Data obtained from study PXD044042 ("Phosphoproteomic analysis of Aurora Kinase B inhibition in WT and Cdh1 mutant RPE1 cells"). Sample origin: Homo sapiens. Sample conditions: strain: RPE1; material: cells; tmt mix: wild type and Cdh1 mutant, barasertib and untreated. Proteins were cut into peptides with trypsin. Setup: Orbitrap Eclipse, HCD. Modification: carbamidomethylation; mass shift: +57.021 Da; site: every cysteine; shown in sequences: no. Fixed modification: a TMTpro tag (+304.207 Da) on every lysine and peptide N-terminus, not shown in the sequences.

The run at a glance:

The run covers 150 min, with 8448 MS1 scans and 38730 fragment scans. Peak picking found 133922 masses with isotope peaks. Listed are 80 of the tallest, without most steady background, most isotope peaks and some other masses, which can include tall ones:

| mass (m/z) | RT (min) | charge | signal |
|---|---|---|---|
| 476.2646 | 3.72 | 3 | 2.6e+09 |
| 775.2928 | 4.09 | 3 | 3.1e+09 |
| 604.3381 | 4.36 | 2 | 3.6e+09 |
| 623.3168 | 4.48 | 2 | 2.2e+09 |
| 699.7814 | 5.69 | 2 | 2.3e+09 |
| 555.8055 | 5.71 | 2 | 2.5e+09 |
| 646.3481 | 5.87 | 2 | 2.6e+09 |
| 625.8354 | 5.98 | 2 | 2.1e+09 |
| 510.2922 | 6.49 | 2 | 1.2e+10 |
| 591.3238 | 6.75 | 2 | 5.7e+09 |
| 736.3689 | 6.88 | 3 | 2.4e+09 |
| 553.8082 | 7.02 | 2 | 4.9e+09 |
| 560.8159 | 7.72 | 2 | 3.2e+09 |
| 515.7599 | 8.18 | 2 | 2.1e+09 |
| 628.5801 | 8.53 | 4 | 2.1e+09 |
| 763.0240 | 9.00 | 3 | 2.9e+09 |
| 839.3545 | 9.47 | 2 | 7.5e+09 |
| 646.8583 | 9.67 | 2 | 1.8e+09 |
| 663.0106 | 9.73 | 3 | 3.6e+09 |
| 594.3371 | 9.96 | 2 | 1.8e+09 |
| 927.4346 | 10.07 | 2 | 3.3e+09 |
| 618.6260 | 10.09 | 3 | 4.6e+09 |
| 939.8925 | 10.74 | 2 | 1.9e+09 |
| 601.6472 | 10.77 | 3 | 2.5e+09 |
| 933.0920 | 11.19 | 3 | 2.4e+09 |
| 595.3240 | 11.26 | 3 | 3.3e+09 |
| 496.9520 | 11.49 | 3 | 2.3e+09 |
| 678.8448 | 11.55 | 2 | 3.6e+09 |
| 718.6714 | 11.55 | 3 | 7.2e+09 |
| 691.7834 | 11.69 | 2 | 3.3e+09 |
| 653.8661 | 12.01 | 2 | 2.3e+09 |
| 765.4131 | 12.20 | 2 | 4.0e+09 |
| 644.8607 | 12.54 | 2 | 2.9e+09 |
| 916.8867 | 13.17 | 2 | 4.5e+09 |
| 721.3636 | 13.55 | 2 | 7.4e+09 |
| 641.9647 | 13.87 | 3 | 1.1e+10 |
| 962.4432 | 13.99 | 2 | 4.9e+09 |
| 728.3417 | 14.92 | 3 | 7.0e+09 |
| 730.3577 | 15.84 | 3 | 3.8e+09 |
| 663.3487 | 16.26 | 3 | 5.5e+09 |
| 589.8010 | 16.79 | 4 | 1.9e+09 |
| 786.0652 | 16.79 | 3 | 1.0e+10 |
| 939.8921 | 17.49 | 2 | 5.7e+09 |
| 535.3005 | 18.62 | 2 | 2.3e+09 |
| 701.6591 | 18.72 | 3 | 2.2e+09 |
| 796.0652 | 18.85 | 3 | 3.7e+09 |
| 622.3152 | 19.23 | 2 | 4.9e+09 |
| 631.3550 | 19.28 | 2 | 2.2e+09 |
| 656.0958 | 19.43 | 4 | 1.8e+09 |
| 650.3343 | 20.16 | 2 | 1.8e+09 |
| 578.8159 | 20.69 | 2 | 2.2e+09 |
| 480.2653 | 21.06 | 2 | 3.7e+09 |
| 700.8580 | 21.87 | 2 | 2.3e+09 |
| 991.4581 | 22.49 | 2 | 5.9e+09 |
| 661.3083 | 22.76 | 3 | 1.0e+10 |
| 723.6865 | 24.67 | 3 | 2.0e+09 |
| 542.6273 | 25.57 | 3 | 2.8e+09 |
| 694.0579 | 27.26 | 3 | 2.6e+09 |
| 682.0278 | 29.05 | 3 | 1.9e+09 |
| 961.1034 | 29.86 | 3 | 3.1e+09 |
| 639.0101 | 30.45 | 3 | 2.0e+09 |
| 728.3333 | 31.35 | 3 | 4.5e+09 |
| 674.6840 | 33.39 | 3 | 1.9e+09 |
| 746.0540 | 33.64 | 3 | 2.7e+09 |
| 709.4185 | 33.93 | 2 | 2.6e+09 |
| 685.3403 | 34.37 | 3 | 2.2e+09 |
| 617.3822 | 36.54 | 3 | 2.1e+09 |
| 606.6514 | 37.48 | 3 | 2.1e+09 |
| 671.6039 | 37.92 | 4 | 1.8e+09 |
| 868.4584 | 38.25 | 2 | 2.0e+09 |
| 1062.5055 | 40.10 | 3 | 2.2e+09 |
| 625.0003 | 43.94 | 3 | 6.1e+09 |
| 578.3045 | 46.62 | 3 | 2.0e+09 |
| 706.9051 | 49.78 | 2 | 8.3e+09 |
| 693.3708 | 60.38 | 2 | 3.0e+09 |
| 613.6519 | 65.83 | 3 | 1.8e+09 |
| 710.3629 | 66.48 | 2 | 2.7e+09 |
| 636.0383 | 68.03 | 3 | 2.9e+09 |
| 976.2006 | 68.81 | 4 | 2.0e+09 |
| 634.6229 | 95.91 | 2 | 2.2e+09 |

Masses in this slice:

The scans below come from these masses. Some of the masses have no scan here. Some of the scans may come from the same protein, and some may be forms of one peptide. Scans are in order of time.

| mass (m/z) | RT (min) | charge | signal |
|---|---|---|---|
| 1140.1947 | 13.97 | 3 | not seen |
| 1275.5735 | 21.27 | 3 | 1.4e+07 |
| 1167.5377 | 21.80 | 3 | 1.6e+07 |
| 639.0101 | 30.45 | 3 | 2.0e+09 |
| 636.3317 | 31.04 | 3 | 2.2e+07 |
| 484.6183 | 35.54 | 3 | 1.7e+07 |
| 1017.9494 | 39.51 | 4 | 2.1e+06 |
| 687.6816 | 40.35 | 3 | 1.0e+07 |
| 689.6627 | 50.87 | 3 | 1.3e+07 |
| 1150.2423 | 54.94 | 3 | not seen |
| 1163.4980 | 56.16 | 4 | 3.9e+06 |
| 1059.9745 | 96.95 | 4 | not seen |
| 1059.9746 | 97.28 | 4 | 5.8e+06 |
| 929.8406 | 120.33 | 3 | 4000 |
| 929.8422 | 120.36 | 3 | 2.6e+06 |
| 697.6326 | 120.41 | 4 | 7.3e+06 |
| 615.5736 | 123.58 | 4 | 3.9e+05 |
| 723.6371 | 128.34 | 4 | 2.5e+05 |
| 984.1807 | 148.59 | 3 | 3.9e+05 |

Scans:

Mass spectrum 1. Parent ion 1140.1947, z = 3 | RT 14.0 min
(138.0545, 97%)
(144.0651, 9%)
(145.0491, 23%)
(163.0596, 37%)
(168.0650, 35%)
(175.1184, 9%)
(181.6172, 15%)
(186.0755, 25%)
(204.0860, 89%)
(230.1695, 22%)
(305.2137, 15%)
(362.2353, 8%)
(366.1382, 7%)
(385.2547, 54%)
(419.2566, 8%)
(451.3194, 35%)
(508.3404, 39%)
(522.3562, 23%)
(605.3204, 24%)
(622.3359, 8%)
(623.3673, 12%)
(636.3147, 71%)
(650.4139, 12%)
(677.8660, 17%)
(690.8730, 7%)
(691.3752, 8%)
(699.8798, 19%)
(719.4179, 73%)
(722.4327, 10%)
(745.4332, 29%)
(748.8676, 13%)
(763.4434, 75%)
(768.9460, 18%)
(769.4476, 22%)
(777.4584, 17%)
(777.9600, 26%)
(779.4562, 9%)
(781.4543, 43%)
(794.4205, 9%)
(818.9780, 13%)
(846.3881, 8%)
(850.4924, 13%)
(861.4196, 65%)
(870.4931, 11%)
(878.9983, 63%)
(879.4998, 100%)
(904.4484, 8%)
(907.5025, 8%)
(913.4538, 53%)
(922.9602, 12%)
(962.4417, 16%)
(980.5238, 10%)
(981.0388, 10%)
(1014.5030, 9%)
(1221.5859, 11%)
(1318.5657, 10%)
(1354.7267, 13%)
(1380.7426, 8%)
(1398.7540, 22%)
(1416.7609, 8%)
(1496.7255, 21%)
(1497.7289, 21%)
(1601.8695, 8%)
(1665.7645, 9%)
Ranking:
1) N[+1864.6342]ATLAEQAK [0.90]
Source protein: Hypoxia up-regulated protein 1 (HYOU1, Q9Y4L1)
Peak identities: oxonium HexNAc fragment at 138.0545; oxonium HexNAc fragment at 144.0651; oxonium HexNAc-2H2O at 168.0650; oxonium HexNAc-H2O at 186.0755; oxonium HexNAc at 204.0860; whole tag at 305.2137; oxonium HexHexNAc at 366.1382; b(1) at 419.2566; y(1) at 451.3194; y(2) at 522.3562; y(3) at 650.4139; Y0 2+ at 777.4584; Y0 2+ iso1 at 777.9600; y(4) at 779.4562; y(5) at 850.4924; Y1 2+ at 878.9983; Y1 2+ iso1 at 879.4998

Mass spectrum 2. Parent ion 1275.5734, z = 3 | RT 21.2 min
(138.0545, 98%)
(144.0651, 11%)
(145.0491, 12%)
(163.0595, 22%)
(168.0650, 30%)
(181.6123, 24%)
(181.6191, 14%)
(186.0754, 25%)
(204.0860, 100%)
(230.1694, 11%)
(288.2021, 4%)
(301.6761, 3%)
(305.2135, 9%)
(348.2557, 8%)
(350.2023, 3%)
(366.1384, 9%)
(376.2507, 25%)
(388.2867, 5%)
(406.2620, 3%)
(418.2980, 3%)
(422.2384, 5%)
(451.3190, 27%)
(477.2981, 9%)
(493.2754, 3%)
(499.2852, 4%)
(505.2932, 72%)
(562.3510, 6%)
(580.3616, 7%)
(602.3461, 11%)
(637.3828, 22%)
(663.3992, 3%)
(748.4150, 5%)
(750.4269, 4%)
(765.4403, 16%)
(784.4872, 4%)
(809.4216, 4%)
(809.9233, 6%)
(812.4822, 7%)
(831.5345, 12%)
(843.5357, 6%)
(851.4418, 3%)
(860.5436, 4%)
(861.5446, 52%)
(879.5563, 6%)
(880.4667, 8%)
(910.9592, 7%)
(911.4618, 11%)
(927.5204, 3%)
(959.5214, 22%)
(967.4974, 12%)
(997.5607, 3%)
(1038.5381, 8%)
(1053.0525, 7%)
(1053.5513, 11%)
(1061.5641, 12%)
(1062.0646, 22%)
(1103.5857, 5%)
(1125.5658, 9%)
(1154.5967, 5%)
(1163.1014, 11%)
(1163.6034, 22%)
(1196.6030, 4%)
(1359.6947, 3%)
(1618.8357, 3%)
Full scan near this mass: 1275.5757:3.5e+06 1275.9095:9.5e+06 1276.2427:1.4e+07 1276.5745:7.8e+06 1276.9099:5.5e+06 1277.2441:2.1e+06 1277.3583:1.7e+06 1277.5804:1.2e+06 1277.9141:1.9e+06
Ranking:
1) AEPPLN[+1702.5813]ASASDQGEK [0.90]
Source protein: Hypoxia up-regulated protein 1 (HYOU1, Q9Y4L1)
Peak identities: oxonium HexNAc fragment at 138.0545; oxonium HexNAc fragment at 144.0651; oxonium HexNAc-2H2O at 168.0650; oxonium HexNAc-H2O at 186.0754; oxonium HexNAc at 204.0860; whole tag at 305.2135; a(1) at 348.2557; oxonium HexHexNAc at 366.1384; b(1) at 376.2507; internal-PPLN at 422.2384; y(1) at 451.3190; a(2) at 477.2981; internal-PPLNA at 493.2754; b(2) at 505.2932; y(2)-H2O at 562.3510; y(2) at 580.3616; b(3) at 602.3461; y(3) at 637.3828; y(4)-NH3 at 748.4150; y(4) at 765.4403; a(5) at 784.4872; y(13) 2+ at 809.4216; y(13) 2+ iso1 at 809.9233; b(5) at 812.4822; y(5) at 880.4667; y(6) at 967.4974; b(7) at 997.5607; y(7) at 1038.5381; Y0 2+ at 1061.5641; Y0 2+ iso1 at 1062.0646; y(8) at 1125.5658; Y1 2+ at 1163.1014; Y1 2+ iso1 at 1163.6034; y(9) at 1196.6030

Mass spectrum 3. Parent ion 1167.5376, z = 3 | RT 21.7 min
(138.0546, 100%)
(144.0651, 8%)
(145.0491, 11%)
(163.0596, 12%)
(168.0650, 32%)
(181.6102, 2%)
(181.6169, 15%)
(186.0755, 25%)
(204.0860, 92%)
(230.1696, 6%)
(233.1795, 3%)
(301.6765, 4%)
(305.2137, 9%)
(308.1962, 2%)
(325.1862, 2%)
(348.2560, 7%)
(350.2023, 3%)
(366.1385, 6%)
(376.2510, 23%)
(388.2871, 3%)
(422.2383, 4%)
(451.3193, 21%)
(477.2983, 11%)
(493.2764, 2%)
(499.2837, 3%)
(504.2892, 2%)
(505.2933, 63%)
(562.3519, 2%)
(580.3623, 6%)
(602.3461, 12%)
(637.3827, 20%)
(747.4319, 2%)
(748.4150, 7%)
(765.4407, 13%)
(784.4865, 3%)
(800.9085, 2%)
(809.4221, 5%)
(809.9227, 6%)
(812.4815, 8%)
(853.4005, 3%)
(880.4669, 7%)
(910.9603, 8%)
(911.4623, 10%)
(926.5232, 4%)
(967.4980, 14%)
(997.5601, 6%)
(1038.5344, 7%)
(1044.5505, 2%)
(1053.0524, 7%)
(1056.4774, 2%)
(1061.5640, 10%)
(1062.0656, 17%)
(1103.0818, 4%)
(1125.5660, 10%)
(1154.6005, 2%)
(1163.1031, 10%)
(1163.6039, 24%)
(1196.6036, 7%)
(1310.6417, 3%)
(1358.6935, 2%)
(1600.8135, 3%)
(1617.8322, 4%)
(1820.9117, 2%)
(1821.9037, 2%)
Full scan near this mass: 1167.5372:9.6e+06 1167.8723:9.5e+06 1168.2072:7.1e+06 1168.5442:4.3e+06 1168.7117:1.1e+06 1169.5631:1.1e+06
Ranking:
1) AEPPLN[+1378.4757]ASASDQGEK [0.90]
Source protein: Hypoxia up-regulated protein 1 (HYOU1, Q9Y4L1)
Peak identities: oxonium HexNAc fragment at 138.0546; oxonium HexNAc fragment at 144.0651; oxonium HexNAc-2H2O at 168.0650; oxonium HexNAc-H2O at 186.0755; oxonium HexNAc at 204.0860; whole tag at 305.2137; internal-PPL at 308.1962; internal-PLN at 325.1862; a(1) at 348.2560; oxonium HexHexNAc at 366.1385; b(1) at 376.2510; internal-PPLN at 422.2383; y(1) at 451.3193; a(2) at 477.2983; internal-PPLNA at 493.2764; b(2) at 505.2933; y(2)-H2O at 562.3519; y(2) at 580.3623; b(3) at 602.3461; y(3) at 637.3827; y(4)-H2O at 747.4319; y(4)-NH3 at 748.4150; y(4) at 765.4407; a(5) at 784.4865; y(13)-NH3 2+ at 800.9085; y(13) 2+ at 809.4221; y(13) 2+ iso1 at 809.9227; b(5) at 812.4815; y(5) at 880.4669; b(6) at 926.5232; y(6) at 967.4980; b(7) at 997.5601; y(7) at 1038.5344; Y0 2+ at 1061.5640; Y0 2+ iso1 at 1062.0656; y(8) at 1125.5660; Y1 2+ at 1163.1031; Y1 2+ iso1 at 1163.6039; y(9) at 1196.6036; y(10) at 1310.6417; y(13)-NH3 at 1600.8135; y(13) at 1617.8322

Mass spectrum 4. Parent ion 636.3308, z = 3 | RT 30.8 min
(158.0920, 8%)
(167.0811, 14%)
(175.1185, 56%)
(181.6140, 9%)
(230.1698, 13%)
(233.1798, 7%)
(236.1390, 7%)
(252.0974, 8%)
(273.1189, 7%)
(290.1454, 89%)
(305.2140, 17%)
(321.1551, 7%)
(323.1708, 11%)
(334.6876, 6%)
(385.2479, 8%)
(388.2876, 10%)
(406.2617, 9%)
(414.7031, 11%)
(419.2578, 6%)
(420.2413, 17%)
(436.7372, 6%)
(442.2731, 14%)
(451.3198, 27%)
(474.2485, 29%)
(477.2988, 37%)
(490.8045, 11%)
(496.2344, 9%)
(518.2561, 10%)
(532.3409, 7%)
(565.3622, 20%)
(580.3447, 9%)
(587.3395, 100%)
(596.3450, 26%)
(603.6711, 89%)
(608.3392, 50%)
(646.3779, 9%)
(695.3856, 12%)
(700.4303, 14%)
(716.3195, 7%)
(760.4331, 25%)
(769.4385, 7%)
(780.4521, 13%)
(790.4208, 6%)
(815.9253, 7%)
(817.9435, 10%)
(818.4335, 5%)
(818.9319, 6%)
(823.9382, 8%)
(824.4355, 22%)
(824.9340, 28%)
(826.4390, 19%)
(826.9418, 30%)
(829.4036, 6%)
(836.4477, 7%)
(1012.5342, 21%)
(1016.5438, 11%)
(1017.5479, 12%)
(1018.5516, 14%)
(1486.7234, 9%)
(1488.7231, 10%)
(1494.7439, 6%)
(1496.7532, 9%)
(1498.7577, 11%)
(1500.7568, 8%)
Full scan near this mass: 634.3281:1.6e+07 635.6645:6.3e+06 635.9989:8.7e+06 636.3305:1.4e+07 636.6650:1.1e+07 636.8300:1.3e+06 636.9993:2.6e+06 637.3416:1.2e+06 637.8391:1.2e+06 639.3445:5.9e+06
Ranking:
1) DQKLS[+79.9663]ELDDR [0.99]
Source protein: Vesicle-associated membrane protein 1 (VAMP1, P23763) (or a close relative)
Peak identities: y(1)-NH3 at 158.0920; y(1) at 175.1185; y(2)-NH3 at 273.1189; y(2) at 290.1454; whole tag at 305.2140; b(1) at 420.2413; b(3) 2+ at 490.8045; y(4) at 518.2561; parent-H3PO4 3+ at 603.6711; b(6)-H3PO4 2+ at 646.3779; y(9)-H3PO4 2+ at 695.3856; y(6)-H3PO4 at 716.3195; b(8)-H3PO4 2+ at 760.4331; b(9)-H3PO4 2+ at 817.9435; y(7)-H3PO4 at 829.4036

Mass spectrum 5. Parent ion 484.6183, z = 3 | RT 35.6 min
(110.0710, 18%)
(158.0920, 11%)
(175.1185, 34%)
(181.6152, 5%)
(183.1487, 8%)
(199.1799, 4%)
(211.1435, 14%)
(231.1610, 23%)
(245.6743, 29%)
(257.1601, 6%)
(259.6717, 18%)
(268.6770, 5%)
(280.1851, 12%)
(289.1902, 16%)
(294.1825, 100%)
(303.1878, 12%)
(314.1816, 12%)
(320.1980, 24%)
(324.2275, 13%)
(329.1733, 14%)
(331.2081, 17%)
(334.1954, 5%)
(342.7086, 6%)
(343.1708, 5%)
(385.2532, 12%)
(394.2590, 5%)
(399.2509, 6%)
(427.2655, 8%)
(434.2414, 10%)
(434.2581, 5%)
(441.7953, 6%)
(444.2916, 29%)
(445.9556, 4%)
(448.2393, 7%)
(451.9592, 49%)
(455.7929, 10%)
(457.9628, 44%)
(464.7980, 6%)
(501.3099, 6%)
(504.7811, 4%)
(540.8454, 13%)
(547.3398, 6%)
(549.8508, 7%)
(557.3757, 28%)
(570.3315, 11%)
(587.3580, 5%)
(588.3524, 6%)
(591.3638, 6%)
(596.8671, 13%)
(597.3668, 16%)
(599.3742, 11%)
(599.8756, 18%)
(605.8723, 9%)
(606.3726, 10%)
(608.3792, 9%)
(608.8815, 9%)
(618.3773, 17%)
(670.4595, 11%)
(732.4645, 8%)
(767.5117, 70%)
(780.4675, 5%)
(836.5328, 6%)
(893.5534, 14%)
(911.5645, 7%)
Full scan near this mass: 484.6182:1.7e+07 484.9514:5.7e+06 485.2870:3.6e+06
Ranking:
1) RGS[+79.9663]PLLIGVR [0.99]
Source protein: Glutamine--fructose-6-phosphate aminotransferase [isomerizing] 2 (GFPT2, O94808) (or a close relative)
Peak identities: y(1)-NH3 at 158.0920; y(1) at 175.1185; internal-PL-CO at 183.1487; internal-PL at 211.1435; b(1) 2+ at 231.1610; y(2)-NH3 at 257.1601; b(2) 2+ at 259.6717; b(3)-H3PO4 2+ at 294.1825; y(3)-NH3 at 314.1816; internal-PLL at 324.2275; y(3) at 331.2081; b(4)-H3PO4 2+ at 342.7086; b(3) 2+ at 343.1708; b(5)-H3PO4 2+ at 399.2509; y(4)-NH3 at 427.2655; y(4) at 444.2916; b(5) 2+ at 448.2393; parent-H3PO4 3+ at 451.9592; b(6)-H3PO4 2+ at 455.7929; b(2)-NH3 at 501.3099; b(6) 2+ at 504.7811; b(8)-H3PO4 2+ at 540.8454; y(5) at 557.3757; b(3)-H3PO4 at 587.3580; y(6) at 670.4595; y(7) at 767.5117; y(8)-H3PO4 at 836.5328; y(9)-H3PO4 at 893.5534

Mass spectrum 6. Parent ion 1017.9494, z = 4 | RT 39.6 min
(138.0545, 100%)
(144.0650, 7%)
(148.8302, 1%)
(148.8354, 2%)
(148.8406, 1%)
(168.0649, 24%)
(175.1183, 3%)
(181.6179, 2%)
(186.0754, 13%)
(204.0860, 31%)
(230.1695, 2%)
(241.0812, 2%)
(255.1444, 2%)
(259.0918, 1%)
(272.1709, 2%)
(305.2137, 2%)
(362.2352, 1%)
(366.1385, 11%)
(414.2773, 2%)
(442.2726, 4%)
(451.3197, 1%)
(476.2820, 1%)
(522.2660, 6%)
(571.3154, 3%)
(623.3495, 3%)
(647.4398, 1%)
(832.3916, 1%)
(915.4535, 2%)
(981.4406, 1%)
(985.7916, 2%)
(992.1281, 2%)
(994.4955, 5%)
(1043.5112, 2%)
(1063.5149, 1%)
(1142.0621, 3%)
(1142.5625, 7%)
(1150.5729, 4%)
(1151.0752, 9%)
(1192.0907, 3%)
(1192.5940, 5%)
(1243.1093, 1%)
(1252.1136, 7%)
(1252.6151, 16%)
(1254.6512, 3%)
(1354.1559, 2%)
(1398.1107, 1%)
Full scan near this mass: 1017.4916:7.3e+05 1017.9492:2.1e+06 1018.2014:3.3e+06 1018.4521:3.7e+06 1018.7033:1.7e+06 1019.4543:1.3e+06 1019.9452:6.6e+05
Ranking:
1) HENTSSSPIQYEFSLTR plus an N-glycan near 1769 Da; its composition is open [0.90]
Source protein: Thy-1 membrane glycoprotein (THY1, P04216)
Peak identities: oxonium HexNAc fragment at 138.0545; oxonium HexNAc fragment at 144.0650; oxonium HexNAc-2H2O at 168.0649; y(1) at 175.1183; oxonium HexNAc-H2O at 186.0754; oxonium HexNAc at 204.0860; whole tag at 305.2137; oxonium HexHexNAc at 366.1385; a(1) at 414.2773; b(1) at 442.2726; y(4) at 476.2820; b(2) at 571.3154; y(5) at 623.3495; y(7) at 915.4535; y(8) at 1043.5112; b(16) 2+ at 1063.5149; Y0 2+ at 1150.5729; Y0 2+ iso1 at 1151.0752; Y1 2+ at 1252.1136; Y1 2+ iso1 at 1252.6151

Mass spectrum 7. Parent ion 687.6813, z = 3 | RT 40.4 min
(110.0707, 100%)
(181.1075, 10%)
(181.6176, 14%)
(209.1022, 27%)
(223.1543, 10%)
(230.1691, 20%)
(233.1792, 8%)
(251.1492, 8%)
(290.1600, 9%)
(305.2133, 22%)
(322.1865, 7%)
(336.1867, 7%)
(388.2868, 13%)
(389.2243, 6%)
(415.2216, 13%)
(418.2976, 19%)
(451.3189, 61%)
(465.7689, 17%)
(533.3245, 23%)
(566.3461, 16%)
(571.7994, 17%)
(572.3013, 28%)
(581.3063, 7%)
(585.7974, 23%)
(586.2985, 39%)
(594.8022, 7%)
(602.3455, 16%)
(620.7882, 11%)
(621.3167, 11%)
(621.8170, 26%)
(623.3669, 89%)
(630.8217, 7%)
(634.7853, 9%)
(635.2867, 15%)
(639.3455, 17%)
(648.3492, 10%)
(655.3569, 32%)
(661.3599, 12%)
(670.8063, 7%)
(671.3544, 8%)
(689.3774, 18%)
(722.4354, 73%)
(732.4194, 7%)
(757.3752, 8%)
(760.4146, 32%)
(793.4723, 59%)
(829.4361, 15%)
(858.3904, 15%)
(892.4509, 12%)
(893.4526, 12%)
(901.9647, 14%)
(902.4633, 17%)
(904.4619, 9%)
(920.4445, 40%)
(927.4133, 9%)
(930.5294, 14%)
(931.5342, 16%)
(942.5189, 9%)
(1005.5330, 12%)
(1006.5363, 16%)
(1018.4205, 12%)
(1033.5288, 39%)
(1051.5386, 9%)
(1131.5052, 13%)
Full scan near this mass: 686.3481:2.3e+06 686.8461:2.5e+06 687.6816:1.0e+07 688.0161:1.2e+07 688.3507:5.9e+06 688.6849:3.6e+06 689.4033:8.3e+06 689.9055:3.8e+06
Ranking:
1) LDS[+79.9663]SACLHAVGDK [0.75]
2) LDSS[+79.9663]ACLHAVGDK [0.20]
Source protein: Glutamine--fructose-6-phosphate aminotransferase [isomerizing] 2 (GFPT2, O94808)
Peak identities for the leading candidate: immonium H at 110.0707; internal-HA-CO at 181.1075; internal-HA at 209.1022; internal-LH-CO at 223.1543; internal-LH at 251.1492; whole tag at 305.2133; internal-LHA at 322.1865; b(1) at 418.2976; y(1) at 451.3189; y(6) 2+ at 465.7689; b(2) at 533.3245; y(2) at 566.3461; b(8)-H3PO4 2+ at 585.7974; b(3)-H3PO4 at 602.3455; b(9)-H3PO4 2+ at 621.3167; y(3) at 623.3669; b(8) 2+ at 634.7853; b(4)-H3PO4 at 689.3774; y(4) at 722.4354; b(5)-H3PO4 at 760.4146; y(5) at 793.4723; b(5) at 858.3904; b(6)-H3PO4 at 920.4445; y(6) at 930.5294; b(6) at 1018.4205; b(7)-H3PO4 at 1033.5288; b(7) at 1131.5052

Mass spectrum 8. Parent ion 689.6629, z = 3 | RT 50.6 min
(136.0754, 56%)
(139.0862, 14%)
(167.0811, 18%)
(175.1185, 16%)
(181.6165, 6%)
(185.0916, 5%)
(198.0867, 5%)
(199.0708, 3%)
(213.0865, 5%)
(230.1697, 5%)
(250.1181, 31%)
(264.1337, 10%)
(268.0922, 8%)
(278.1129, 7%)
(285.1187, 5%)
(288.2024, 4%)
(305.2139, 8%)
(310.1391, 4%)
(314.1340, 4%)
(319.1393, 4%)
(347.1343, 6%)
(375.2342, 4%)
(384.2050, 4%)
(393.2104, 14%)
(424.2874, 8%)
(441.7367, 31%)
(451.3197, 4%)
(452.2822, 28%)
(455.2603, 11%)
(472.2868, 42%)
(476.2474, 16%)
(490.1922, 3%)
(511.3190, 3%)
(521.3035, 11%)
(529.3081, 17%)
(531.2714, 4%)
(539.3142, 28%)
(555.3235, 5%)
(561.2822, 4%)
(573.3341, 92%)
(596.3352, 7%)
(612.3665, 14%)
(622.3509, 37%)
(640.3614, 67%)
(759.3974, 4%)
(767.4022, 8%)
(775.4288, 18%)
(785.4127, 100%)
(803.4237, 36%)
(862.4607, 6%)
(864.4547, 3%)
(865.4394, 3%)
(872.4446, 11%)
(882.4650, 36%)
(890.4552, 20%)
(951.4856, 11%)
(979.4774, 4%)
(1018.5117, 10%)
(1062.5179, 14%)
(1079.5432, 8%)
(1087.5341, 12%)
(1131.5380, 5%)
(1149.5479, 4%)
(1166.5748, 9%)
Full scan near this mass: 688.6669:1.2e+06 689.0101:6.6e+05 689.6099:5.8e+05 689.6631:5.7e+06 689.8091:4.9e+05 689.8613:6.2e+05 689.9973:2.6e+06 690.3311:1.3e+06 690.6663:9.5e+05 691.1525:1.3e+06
Ranking:
1) FSTYSQS[+79.9663]PPDTPSLR [0.99]
Source protein: Rho family-interacting cell polarization regulator 1 (RIPOR1, Q6ZS17)
Peak identities: immonium Y at 136.0754; internal-PS-H2O at 167.0811; y(1) at 175.1185; internal-PS at 185.0916; internal-PD at 213.0865; y(2) at 288.2024; whole tag at 305.2139; internal-PPD at 310.1391; internal-PDT at 314.1340; y(3) at 375.2342; y(7)-H2O 2+ at 384.2050; y(7) 2+ at 393.2104; a(1) at 424.2874; y(8) 2+ at 441.7367; b(1) at 452.2822; y(4)-NH3 at 455.2603; y(4) at 472.2868; y(9)-H3PO4 2+ at 476.2474; a(2) at 511.3190; b(2)-H2O at 521.3035; b(2) at 539.3142; y(5)-H2O at 555.3235; y(5) at 573.3341; a(3) at 612.3665; b(3)-H2O at 622.3509; b(3) at 640.3614; y(7)-H2O at 767.4022; a(4) at 775.4288; y(7) at 785.4127; b(4) at 803.4237; a(5) at 862.4607; y(8)-H2O at 864.4547; y(8)-NH3 at 865.4394; b(5)-H2O at 872.4446; y(8) at 882.4650; b(5) at 890.4552; y(9)-H3PO4 at 951.4856; b(6) at 1018.5117; y(10)-H3PO4 at 1079.5432; b(7)-H3PO4 at 1087.5341; y(11)-H3PO4 at 1166.5748

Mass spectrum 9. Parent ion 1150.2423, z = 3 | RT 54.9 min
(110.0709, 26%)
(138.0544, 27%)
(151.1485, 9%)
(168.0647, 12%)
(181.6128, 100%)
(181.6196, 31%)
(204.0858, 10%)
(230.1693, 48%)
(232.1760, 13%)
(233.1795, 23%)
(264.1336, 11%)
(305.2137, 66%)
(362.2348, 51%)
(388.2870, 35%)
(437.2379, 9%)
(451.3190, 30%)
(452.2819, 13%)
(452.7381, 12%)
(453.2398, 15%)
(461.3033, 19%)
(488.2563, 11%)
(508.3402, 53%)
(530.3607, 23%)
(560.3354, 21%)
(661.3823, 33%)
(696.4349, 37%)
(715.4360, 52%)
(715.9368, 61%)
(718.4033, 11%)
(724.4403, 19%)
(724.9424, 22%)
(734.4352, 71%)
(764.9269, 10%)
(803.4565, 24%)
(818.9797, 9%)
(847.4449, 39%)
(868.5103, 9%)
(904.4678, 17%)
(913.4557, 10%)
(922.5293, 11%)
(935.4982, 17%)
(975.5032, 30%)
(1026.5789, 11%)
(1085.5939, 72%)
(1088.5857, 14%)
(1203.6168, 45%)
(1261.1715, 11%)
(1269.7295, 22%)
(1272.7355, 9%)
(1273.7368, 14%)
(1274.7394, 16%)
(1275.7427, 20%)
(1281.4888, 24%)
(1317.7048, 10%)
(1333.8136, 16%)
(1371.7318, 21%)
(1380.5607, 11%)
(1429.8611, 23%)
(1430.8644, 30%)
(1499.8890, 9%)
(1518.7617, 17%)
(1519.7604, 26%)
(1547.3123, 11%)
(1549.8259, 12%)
Ranking:
1) GPTTGEGALDLSDVHS[+79.9663]PPKS[+79.9663]PEGK [0.98]
Source protein: Centrosomal protein 43 (CEP43, O95684)
Peak identities: immonium H at 110.0709; whole tag at 305.2137; b(1) at 362.2348; y(1) at 451.3190; y(2) at 508.3402; b(3) at 560.3354; b(4) at 661.3823; y(8)-H3PO4 2+ at 715.4360; y(8)-H3PO4 2+ iso1 at 715.9368; b(5) at 718.4033; y(4) at 734.4352; y(5)-H3PO4 at 803.4565; b(6) at 847.4449; b(7) at 904.4678; b(8) at 975.5032; b(9) at 1088.5857; b(10) at 1203.6168; y(8)-H3PO4 at 1429.8611; y(8)-H3PO4 iso1 at 1430.8644; b(13) at 1518.7617; b(13) iso1 at 1519.7604

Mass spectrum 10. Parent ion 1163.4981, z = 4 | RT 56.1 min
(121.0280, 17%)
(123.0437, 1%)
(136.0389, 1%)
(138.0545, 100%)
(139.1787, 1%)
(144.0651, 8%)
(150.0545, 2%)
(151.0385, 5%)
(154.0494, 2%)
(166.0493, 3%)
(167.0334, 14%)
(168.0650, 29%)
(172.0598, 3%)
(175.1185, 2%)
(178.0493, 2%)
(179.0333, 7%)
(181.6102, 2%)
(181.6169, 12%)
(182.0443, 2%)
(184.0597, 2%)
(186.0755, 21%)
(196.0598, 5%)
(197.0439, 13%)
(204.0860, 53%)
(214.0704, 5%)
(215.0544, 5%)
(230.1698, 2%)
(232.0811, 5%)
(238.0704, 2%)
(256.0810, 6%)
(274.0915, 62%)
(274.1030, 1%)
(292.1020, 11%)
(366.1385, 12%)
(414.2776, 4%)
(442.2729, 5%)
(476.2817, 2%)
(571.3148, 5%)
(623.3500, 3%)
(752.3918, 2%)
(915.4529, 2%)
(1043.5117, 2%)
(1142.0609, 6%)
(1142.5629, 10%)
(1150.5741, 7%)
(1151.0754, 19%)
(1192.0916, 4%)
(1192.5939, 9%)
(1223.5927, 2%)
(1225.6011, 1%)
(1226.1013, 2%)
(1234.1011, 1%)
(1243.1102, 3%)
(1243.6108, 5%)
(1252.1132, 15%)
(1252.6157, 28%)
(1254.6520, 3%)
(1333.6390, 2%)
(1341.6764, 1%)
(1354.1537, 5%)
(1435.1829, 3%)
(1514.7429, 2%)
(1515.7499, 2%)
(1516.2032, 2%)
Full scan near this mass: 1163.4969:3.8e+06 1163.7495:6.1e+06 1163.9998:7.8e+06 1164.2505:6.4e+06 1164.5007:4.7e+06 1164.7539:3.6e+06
Ranking:
1) HENTSSSPIQYEFSLTR plus an N-glycan near 2351 Da; its composition is open [0.90]
Source protein: Thy-1 membrane glycoprotein (THY1, P04216)
Peak identities: oxonium HexNAc fragment at 138.0545; oxonium HexNAc fragment at 144.0651; oxonium HexNAc-2H2O at 168.0650; y(1) at 175.1185; oxonium HexNAc-H2O at 186.0755; oxonium HexNAc at 204.0860; oxonium HexHexNAc at 366.1385; a(1) at 414.2776; b(1) at 442.2729; y(4) at 476.2817; b(2) at 571.3148; y(5) at 623.3500; y(6) at 752.3918; y(7) at 915.4529; y(8) at 1043.5117; Y0 2+ at 1150.5741; Y1 2+ at 1252.1132; Y1 2+ iso1 at 1252.6157; y(13) at 1514.7429; y(13) iso1 at 1515.7499

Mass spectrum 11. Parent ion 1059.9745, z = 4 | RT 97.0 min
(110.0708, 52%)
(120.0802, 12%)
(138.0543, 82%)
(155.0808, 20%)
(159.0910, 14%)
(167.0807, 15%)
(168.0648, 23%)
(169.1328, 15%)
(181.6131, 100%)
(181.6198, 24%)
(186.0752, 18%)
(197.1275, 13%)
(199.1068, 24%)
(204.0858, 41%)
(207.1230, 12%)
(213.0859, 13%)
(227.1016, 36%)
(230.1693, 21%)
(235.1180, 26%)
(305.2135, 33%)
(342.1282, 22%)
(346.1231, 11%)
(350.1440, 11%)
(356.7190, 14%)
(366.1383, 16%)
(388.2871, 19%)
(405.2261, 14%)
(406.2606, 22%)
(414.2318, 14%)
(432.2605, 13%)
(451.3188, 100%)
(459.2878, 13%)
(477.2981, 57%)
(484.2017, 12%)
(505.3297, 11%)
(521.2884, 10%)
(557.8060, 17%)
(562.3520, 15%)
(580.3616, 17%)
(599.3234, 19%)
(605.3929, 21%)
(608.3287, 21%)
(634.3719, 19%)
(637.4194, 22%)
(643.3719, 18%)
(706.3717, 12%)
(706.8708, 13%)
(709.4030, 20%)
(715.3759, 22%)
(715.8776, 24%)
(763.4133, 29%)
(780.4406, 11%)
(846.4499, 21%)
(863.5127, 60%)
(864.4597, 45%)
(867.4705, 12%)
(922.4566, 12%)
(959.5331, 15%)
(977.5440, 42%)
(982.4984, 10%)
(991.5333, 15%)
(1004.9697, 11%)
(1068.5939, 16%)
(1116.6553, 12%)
Ranking:
1) SLEETLHT[+79.9663]VDLSS[+79.9663]DDDLPHDEEALEDSAEEK [0.35]
2) SLEETLHT[+79.9663]VDLS[+79.9663]SDDDLPHDEEALEDSAEEK [0.35]
3) SLEETLHTVDLS[+79.9663]S[+79.9663]DDDLPHDEEALEDSAEEK [0.30]
Source protein: Caveolae-associated protein 2 (CAVIN2, O95810)
Peak identities for the leading candidate: immonium H at 110.0708; whole tag at 305.2135; internal-PHD at 350.1440; y(1) at 451.3188; b(2) at 505.3297; b(7) 2+ at 557.8060; y(2)-H2O at 562.3520; y(2) at 580.3616; b(8)-H3PO4 2+ at 599.3234; b(3) at 634.3719; b(10)-H3PO4 2+ at 706.3717; b(10)-H3PO4 2+ iso1 at 706.8708; y(3) at 709.4030; b(4) at 763.4133; y(4) at 780.4406; b(5)-H2O at 846.4499; b(5) at 864.4597; y(5) at 867.4705; b(6)-H2O at 959.5331; b(6) at 977.5440; y(6) at 982.4984

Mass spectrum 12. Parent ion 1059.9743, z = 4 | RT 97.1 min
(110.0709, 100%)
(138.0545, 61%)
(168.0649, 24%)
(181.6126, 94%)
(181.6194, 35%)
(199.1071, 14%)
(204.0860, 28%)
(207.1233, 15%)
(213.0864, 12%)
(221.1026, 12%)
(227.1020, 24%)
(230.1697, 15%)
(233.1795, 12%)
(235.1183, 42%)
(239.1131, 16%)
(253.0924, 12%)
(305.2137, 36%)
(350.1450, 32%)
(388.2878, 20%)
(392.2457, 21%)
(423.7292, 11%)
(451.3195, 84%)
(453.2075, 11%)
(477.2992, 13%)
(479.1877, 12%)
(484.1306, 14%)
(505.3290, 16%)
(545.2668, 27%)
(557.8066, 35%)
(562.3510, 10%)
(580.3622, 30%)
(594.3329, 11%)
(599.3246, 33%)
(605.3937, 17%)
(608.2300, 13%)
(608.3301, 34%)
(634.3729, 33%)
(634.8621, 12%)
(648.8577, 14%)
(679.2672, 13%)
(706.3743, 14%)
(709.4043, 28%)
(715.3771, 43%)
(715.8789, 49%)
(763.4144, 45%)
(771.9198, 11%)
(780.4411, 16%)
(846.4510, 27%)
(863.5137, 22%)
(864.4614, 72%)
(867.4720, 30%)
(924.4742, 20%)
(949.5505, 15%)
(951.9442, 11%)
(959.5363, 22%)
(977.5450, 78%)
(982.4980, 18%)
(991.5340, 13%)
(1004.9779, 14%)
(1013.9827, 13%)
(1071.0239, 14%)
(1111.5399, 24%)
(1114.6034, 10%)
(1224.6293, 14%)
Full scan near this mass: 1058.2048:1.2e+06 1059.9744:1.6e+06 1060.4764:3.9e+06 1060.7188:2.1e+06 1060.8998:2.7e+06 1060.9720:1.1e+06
Ranking:
1) SLEETLHTVDLS[+79.9663]S[+79.9663]DDDLPHDEEALEDSAEEK [0.70]
2) SLEETLHT[+79.9663]VDLSS[+79.9663]DDDLPHDEEALEDSAEEK [0.15]
3) SLEETLHT[+79.9663]VDLS[+79.9663]SDDDLPHDEEALEDSAEEK [0.15]
Source protein: Caveolae-associated protein 2 (CAVIN2, O95810)
Peak identities for the leading candidate: immonium H at 110.0709; internal-PH-CO at 207.1233; internal-HT-H2O at 221.1026; internal-PH at 235.1183; internal-HT at 239.1131; internal-HD at 253.0924; whole tag at 305.2137; internal-PHD at 350.1450; b(1) at 392.2457; y(1) at 451.3195; internal-HTVD at 453.2075; internal-PHDE at 479.1877; b(2) at 505.3290; b(7) 2+ at 557.8066; y(2)-H2O at 562.3510; y(2) at 580.3622; b(8)-H2O 2+ at 599.3246; internal-PHDEE at 608.2300; b(8) 2+ at 608.3301; b(3) at 634.3729; b(9)-H2O 2+ at 648.8577; internal-PHDEEA at 679.2672; b(10)-H2O 2+ at 706.3743; y(3) at 709.4043; b(10) 2+ at 715.3771; b(10) 2+ iso1 at 715.8789; b(4) at 763.4144; b(11) 2+ at 771.9198; y(4) at 780.4411; b(5)-H2O at 846.4510; b(5) at 864.4614; y(5) at 867.4720; a(6) at 949.5505; y(14) 2+ at 951.9442; b(6)-H2O at 959.5363; b(6) at 977.5450; y(6) at 982.4980; y(7) at 1111.5399; b(7) at 1114.6034; y(8) at 1224.6293

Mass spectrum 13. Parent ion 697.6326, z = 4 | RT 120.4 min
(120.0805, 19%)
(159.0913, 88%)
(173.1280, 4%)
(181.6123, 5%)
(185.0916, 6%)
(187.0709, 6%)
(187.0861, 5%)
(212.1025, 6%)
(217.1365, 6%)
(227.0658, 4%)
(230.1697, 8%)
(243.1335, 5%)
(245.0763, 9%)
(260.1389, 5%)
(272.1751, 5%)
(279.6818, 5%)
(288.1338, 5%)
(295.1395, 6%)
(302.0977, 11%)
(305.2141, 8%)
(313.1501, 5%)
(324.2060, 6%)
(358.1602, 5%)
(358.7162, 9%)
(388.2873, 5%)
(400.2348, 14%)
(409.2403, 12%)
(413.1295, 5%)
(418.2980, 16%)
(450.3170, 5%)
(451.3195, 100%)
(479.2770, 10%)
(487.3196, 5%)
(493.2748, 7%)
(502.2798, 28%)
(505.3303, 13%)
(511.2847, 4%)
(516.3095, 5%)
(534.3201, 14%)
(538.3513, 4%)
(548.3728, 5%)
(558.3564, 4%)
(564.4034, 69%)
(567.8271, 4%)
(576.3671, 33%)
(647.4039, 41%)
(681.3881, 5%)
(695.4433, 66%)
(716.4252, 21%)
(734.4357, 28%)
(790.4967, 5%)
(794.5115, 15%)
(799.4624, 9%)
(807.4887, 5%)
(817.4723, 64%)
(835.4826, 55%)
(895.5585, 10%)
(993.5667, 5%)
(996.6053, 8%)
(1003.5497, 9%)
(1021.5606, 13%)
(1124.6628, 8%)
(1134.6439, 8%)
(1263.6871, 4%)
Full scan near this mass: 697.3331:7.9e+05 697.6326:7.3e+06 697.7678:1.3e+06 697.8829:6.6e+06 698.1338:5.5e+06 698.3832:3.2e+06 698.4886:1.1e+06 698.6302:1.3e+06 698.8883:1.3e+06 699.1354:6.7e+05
Ranking:
1) LSAASTWLEDEGVGATTVMLK [0.99]
Source protein: Hypoxia up-regulated protein 1 (HYOU1, Q9Y4L1)
Peak identities: immonium W at 159.0913; internal-EG at 187.0709; internal-ED-H2O at 227.0658; internal-LE at 243.1335; internal-ED at 245.0763; internal-TW-CO at 260.1389; internal-TW at 288.1338; internal-DEG at 302.0977; whole tag at 305.2141; internal-LED at 358.1602; b(1) at 418.2980; y(1) at 451.3195; b(2)-H2O at 487.3196; b(2) at 505.3303; y(7) 2+ at 534.3201; a(3) at 548.3728; b(3)-H2O at 558.3564; y(2) at 564.4034; b(3) at 576.3671; b(4) at 647.4039; y(3) at 695.4433; b(5)-H2O at 716.4252; b(5) at 734.4357; y(4) at 794.5115; a(6) at 807.4887; b(6)-H2O at 817.4723; b(6) at 835.4826; y(5) at 895.5585; a(7) at 993.5667; y(6) at 996.6053; b(7)-H2O at 1003.5497; b(7) at 1021.5606; y(8) at 1124.6628; b(8) at 1134.6439; b(9) at 1263.6871

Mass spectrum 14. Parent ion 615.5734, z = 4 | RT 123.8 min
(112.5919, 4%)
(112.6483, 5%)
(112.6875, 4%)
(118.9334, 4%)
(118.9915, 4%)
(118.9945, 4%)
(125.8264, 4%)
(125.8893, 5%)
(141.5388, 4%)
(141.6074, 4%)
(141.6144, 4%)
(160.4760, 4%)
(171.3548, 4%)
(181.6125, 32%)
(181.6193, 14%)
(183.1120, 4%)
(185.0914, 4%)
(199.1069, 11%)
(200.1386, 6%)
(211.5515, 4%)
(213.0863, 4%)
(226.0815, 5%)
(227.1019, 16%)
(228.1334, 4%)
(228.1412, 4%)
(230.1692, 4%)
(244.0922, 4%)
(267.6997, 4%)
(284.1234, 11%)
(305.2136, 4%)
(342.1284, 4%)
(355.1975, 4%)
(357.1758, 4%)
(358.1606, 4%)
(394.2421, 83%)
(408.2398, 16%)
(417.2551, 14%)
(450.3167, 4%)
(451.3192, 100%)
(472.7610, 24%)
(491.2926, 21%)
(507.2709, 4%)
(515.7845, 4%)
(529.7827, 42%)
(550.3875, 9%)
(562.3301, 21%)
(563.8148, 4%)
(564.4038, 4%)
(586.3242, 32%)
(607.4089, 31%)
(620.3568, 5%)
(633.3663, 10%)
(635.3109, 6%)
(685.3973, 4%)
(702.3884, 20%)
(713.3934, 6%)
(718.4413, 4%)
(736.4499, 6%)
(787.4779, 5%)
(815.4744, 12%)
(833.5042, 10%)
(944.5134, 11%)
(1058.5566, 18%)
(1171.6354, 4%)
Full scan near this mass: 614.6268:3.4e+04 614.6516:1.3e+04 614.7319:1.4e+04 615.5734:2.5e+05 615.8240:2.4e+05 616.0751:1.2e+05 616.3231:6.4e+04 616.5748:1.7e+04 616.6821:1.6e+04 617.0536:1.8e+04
Ranking:
1) WAAS[+79.9663]LENLLEDPEGVK [0.99]
Source protein: Regulator of G-protein signaling 10 (RGS10, O43665)
Peak identities: internal-PEG at 284.1234; whole tag at 305.2136; internal-EDP at 342.1284; internal-LEN at 357.1758; internal-LED at 358.1606; y(5) 2+ at 417.2551; y(1) at 451.3192; b(1) at 491.2926; y(2) at 550.3875; b(2) at 562.3301; y(3) at 607.4089; b(3) at 633.3663; b(4)-H3PO4 at 702.3884; y(4)-H2O at 718.4413; y(4) at 736.4499; b(5)-H3PO4 at 815.4744; y(5) at 833.5042; b(6)-H3PO4 at 944.5134; b(7)-H3PO4 at 1058.5566; b(8)-H3PO4 at 1171.6354

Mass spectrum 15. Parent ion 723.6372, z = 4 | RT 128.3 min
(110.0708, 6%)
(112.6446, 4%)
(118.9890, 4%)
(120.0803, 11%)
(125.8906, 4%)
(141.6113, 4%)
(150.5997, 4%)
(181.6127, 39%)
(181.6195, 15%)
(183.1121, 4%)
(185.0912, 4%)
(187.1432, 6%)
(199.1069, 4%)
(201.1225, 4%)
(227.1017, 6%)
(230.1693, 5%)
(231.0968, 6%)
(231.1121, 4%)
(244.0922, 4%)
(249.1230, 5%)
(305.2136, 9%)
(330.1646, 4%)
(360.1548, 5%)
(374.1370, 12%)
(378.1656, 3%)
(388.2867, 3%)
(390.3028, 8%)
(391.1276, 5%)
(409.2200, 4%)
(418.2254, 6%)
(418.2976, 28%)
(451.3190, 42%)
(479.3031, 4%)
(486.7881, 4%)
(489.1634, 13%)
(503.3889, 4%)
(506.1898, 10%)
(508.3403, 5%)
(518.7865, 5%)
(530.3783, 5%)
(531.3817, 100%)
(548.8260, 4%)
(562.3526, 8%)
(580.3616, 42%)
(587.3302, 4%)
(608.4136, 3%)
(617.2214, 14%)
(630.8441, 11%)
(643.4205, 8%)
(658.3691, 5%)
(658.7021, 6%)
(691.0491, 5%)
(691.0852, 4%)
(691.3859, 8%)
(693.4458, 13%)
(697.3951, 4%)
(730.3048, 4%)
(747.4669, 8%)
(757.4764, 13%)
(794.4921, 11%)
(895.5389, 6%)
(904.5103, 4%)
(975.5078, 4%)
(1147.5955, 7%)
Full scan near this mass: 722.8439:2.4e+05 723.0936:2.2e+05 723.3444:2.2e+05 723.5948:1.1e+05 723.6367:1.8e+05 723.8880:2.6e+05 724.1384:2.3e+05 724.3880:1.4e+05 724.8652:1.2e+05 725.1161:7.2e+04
Ranking:
1) LIPEM[+15.9949]DQIFTEVEMTTLEK [0.99]
Source protein: Hypoxia up-regulated protein 1 (HYOU1, Q9Y4L1)
Peak identities: immonium F at 120.0803; internal-PE-CO at 199.1069; internal-PE at 227.1017; internal-TE at 231.0968; internal-FT-H2O at 231.1121; internal-DQ at 244.0922; internal-FT at 249.1230; whole tag at 305.2136; internal-TEV at 330.1646; internal-FTE-H2O at 360.1548; internal-PEM[+15.9949] at 374.1370; internal-FTE at 378.1656; a(1) at 390.3028; internal-M[+15.9949]DQ at 391.1276; b(1) at 418.2976; y(1) at 451.3190; internal-PEM[+15.9949]D at 489.1634; a(2) at 503.3889; b(2) at 531.3817; y(2)-H2O at 562.3526; y(2) at 580.3616; internal-PEM[+15.9949]DQ at 617.2214; y(3) at 693.4458; internal-PEM[+15.9949]DQI at 730.3048; b(4) at 757.4764; y(4) at 794.4921; y(5) at 895.5389; b(5) at 904.5103; b(7) at 1147.5955

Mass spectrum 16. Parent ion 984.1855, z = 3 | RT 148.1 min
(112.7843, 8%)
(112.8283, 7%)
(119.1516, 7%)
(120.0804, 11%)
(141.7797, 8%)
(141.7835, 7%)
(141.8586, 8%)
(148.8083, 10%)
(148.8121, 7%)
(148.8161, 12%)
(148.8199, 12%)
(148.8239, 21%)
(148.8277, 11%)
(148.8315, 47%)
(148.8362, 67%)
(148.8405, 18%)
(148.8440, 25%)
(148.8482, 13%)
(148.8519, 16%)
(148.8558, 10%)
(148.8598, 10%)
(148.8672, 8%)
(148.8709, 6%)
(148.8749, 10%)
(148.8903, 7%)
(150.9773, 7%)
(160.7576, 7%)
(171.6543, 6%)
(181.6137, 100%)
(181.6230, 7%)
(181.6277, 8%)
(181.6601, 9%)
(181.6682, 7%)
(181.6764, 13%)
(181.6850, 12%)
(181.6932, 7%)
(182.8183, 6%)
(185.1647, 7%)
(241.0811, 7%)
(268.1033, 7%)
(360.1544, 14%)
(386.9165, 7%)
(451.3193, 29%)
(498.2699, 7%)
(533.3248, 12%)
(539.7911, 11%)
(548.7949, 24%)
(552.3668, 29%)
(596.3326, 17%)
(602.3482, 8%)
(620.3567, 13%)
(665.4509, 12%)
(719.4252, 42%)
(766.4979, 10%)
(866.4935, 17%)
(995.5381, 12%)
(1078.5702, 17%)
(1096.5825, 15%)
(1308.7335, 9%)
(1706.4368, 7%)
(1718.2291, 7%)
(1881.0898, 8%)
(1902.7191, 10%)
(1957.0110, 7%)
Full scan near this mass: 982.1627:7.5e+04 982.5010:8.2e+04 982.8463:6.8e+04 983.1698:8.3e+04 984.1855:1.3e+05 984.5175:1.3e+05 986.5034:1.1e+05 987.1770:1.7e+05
Ranking:
1) VESVFETLVEDSAEEESTLTK [0.90]
Source protein: Hypoxia up-regulated protein 1 (HYOU1, Q9Y4L1)
Peak identities: immonium F at 120.0804; y(1) at 451.3193; b(2) at 533.3248; y(2) at 552.3668; b(3)-H2O at 602.3482; b(3) at 620.3567; y(3) at 665.4509; b(4) at 719.4252; y(4) at 766.4979; b(5) at 866.4935; b(6) at 995.5381; b(7)-H2O at 1078.5702; b(7) at 1096.5825; b(9) at 1308.7335

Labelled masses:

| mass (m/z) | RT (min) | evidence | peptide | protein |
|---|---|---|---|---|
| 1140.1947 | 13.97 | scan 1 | N[+1864.6342]ATLAEQAK | HYOU1 |
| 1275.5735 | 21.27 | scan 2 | AEPPLN[+1702.5813]ASASDQGEK | HYOU1 |
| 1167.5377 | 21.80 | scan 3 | AEPPLN[+1378.4757]ASASDQGEK | HYOU1 |
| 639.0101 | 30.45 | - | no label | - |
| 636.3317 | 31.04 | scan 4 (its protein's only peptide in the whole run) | DQKLS[+79.9663]ELDDR | VAMP1 (or a close relative) (rests on one peptide) |
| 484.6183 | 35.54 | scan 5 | RGS[+79.9663]PLLIGVR | GFPT2 (or a close relative) |
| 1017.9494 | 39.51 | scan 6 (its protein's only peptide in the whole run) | HENTSSSPIQYEFSLTR with an N-glycan of about 1769 Da, composition not settled | THY1 (rests on one peptide) |
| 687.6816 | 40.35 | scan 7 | LDS[+79.9663]SACLHAVGDK (site uncertain) | GFPT2 |
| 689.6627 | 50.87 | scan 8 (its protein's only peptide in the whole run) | FSTYSQS[+79.9663]PPDTPSLR | RIPOR1 (rests on one peptide) |
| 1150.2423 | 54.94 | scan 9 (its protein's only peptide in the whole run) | GPTTGEGALDLSDVHS[+79.9663]PPKS[+79.9663]PEGK | CEP43 (rests on one peptide) |
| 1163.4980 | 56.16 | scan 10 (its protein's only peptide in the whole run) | HENTSSSPIQYEFSLTR, glycosylated (about 2351 Da of glycan, composition uncertain) | THY1 (rests on one peptide) |
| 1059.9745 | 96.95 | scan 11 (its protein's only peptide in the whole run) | SLEETLHT[+79.9663]VDLSS[+79.9663]DDDLPHDEEALEDSAEEK (site uncertain) | CAVIN2 (rests on one peptide) |
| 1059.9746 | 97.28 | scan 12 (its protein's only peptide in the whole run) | SLEETLHTVDLS[+79.9663]S[+79.9663]DDDLPHDEEALEDSAEEK (site uncertain) | CAVIN2 (rests on one peptide) |
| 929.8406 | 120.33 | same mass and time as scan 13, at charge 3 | LSAASTWLEDEGVGATTVMLK | HYOU1 |
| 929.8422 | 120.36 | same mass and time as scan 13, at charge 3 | LSAASTWLEDEGVGATTVMLK | HYOU1 |
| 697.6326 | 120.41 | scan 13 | LSAASTWLEDEGVGATTVMLK | HYOU1 |
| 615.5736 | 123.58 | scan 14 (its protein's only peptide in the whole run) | WAAS[+79.9663]LENLLEDPEGVK | RGS10 (rests on one peptide) |
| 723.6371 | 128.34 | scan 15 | LIPEM[+15.9949]DQIFTEVEMTTLEK | HYOU1 |
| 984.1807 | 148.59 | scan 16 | VESVFETLVEDSAEEESTLTK | HYOU1 |

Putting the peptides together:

- Scans 1, 2, 3, 13, 15 and 16: 5 peptides of Hypoxia up-regulated protein 1 (HYOU1, Q9Y4L1). These scans cover residues 556-576, 775-795, 841-859, 869-877 and 926-940 of its 999 residues.
- Scans 5 and 7: 2 peptides of Glutamine--fructose-6-phosphate aminotransferase [isomerizing] 2 (GFPT2, O94808). These scans cover residues 200-209 and 242-254 of its 682 residues. 1 of the peptides could also come from a close relative.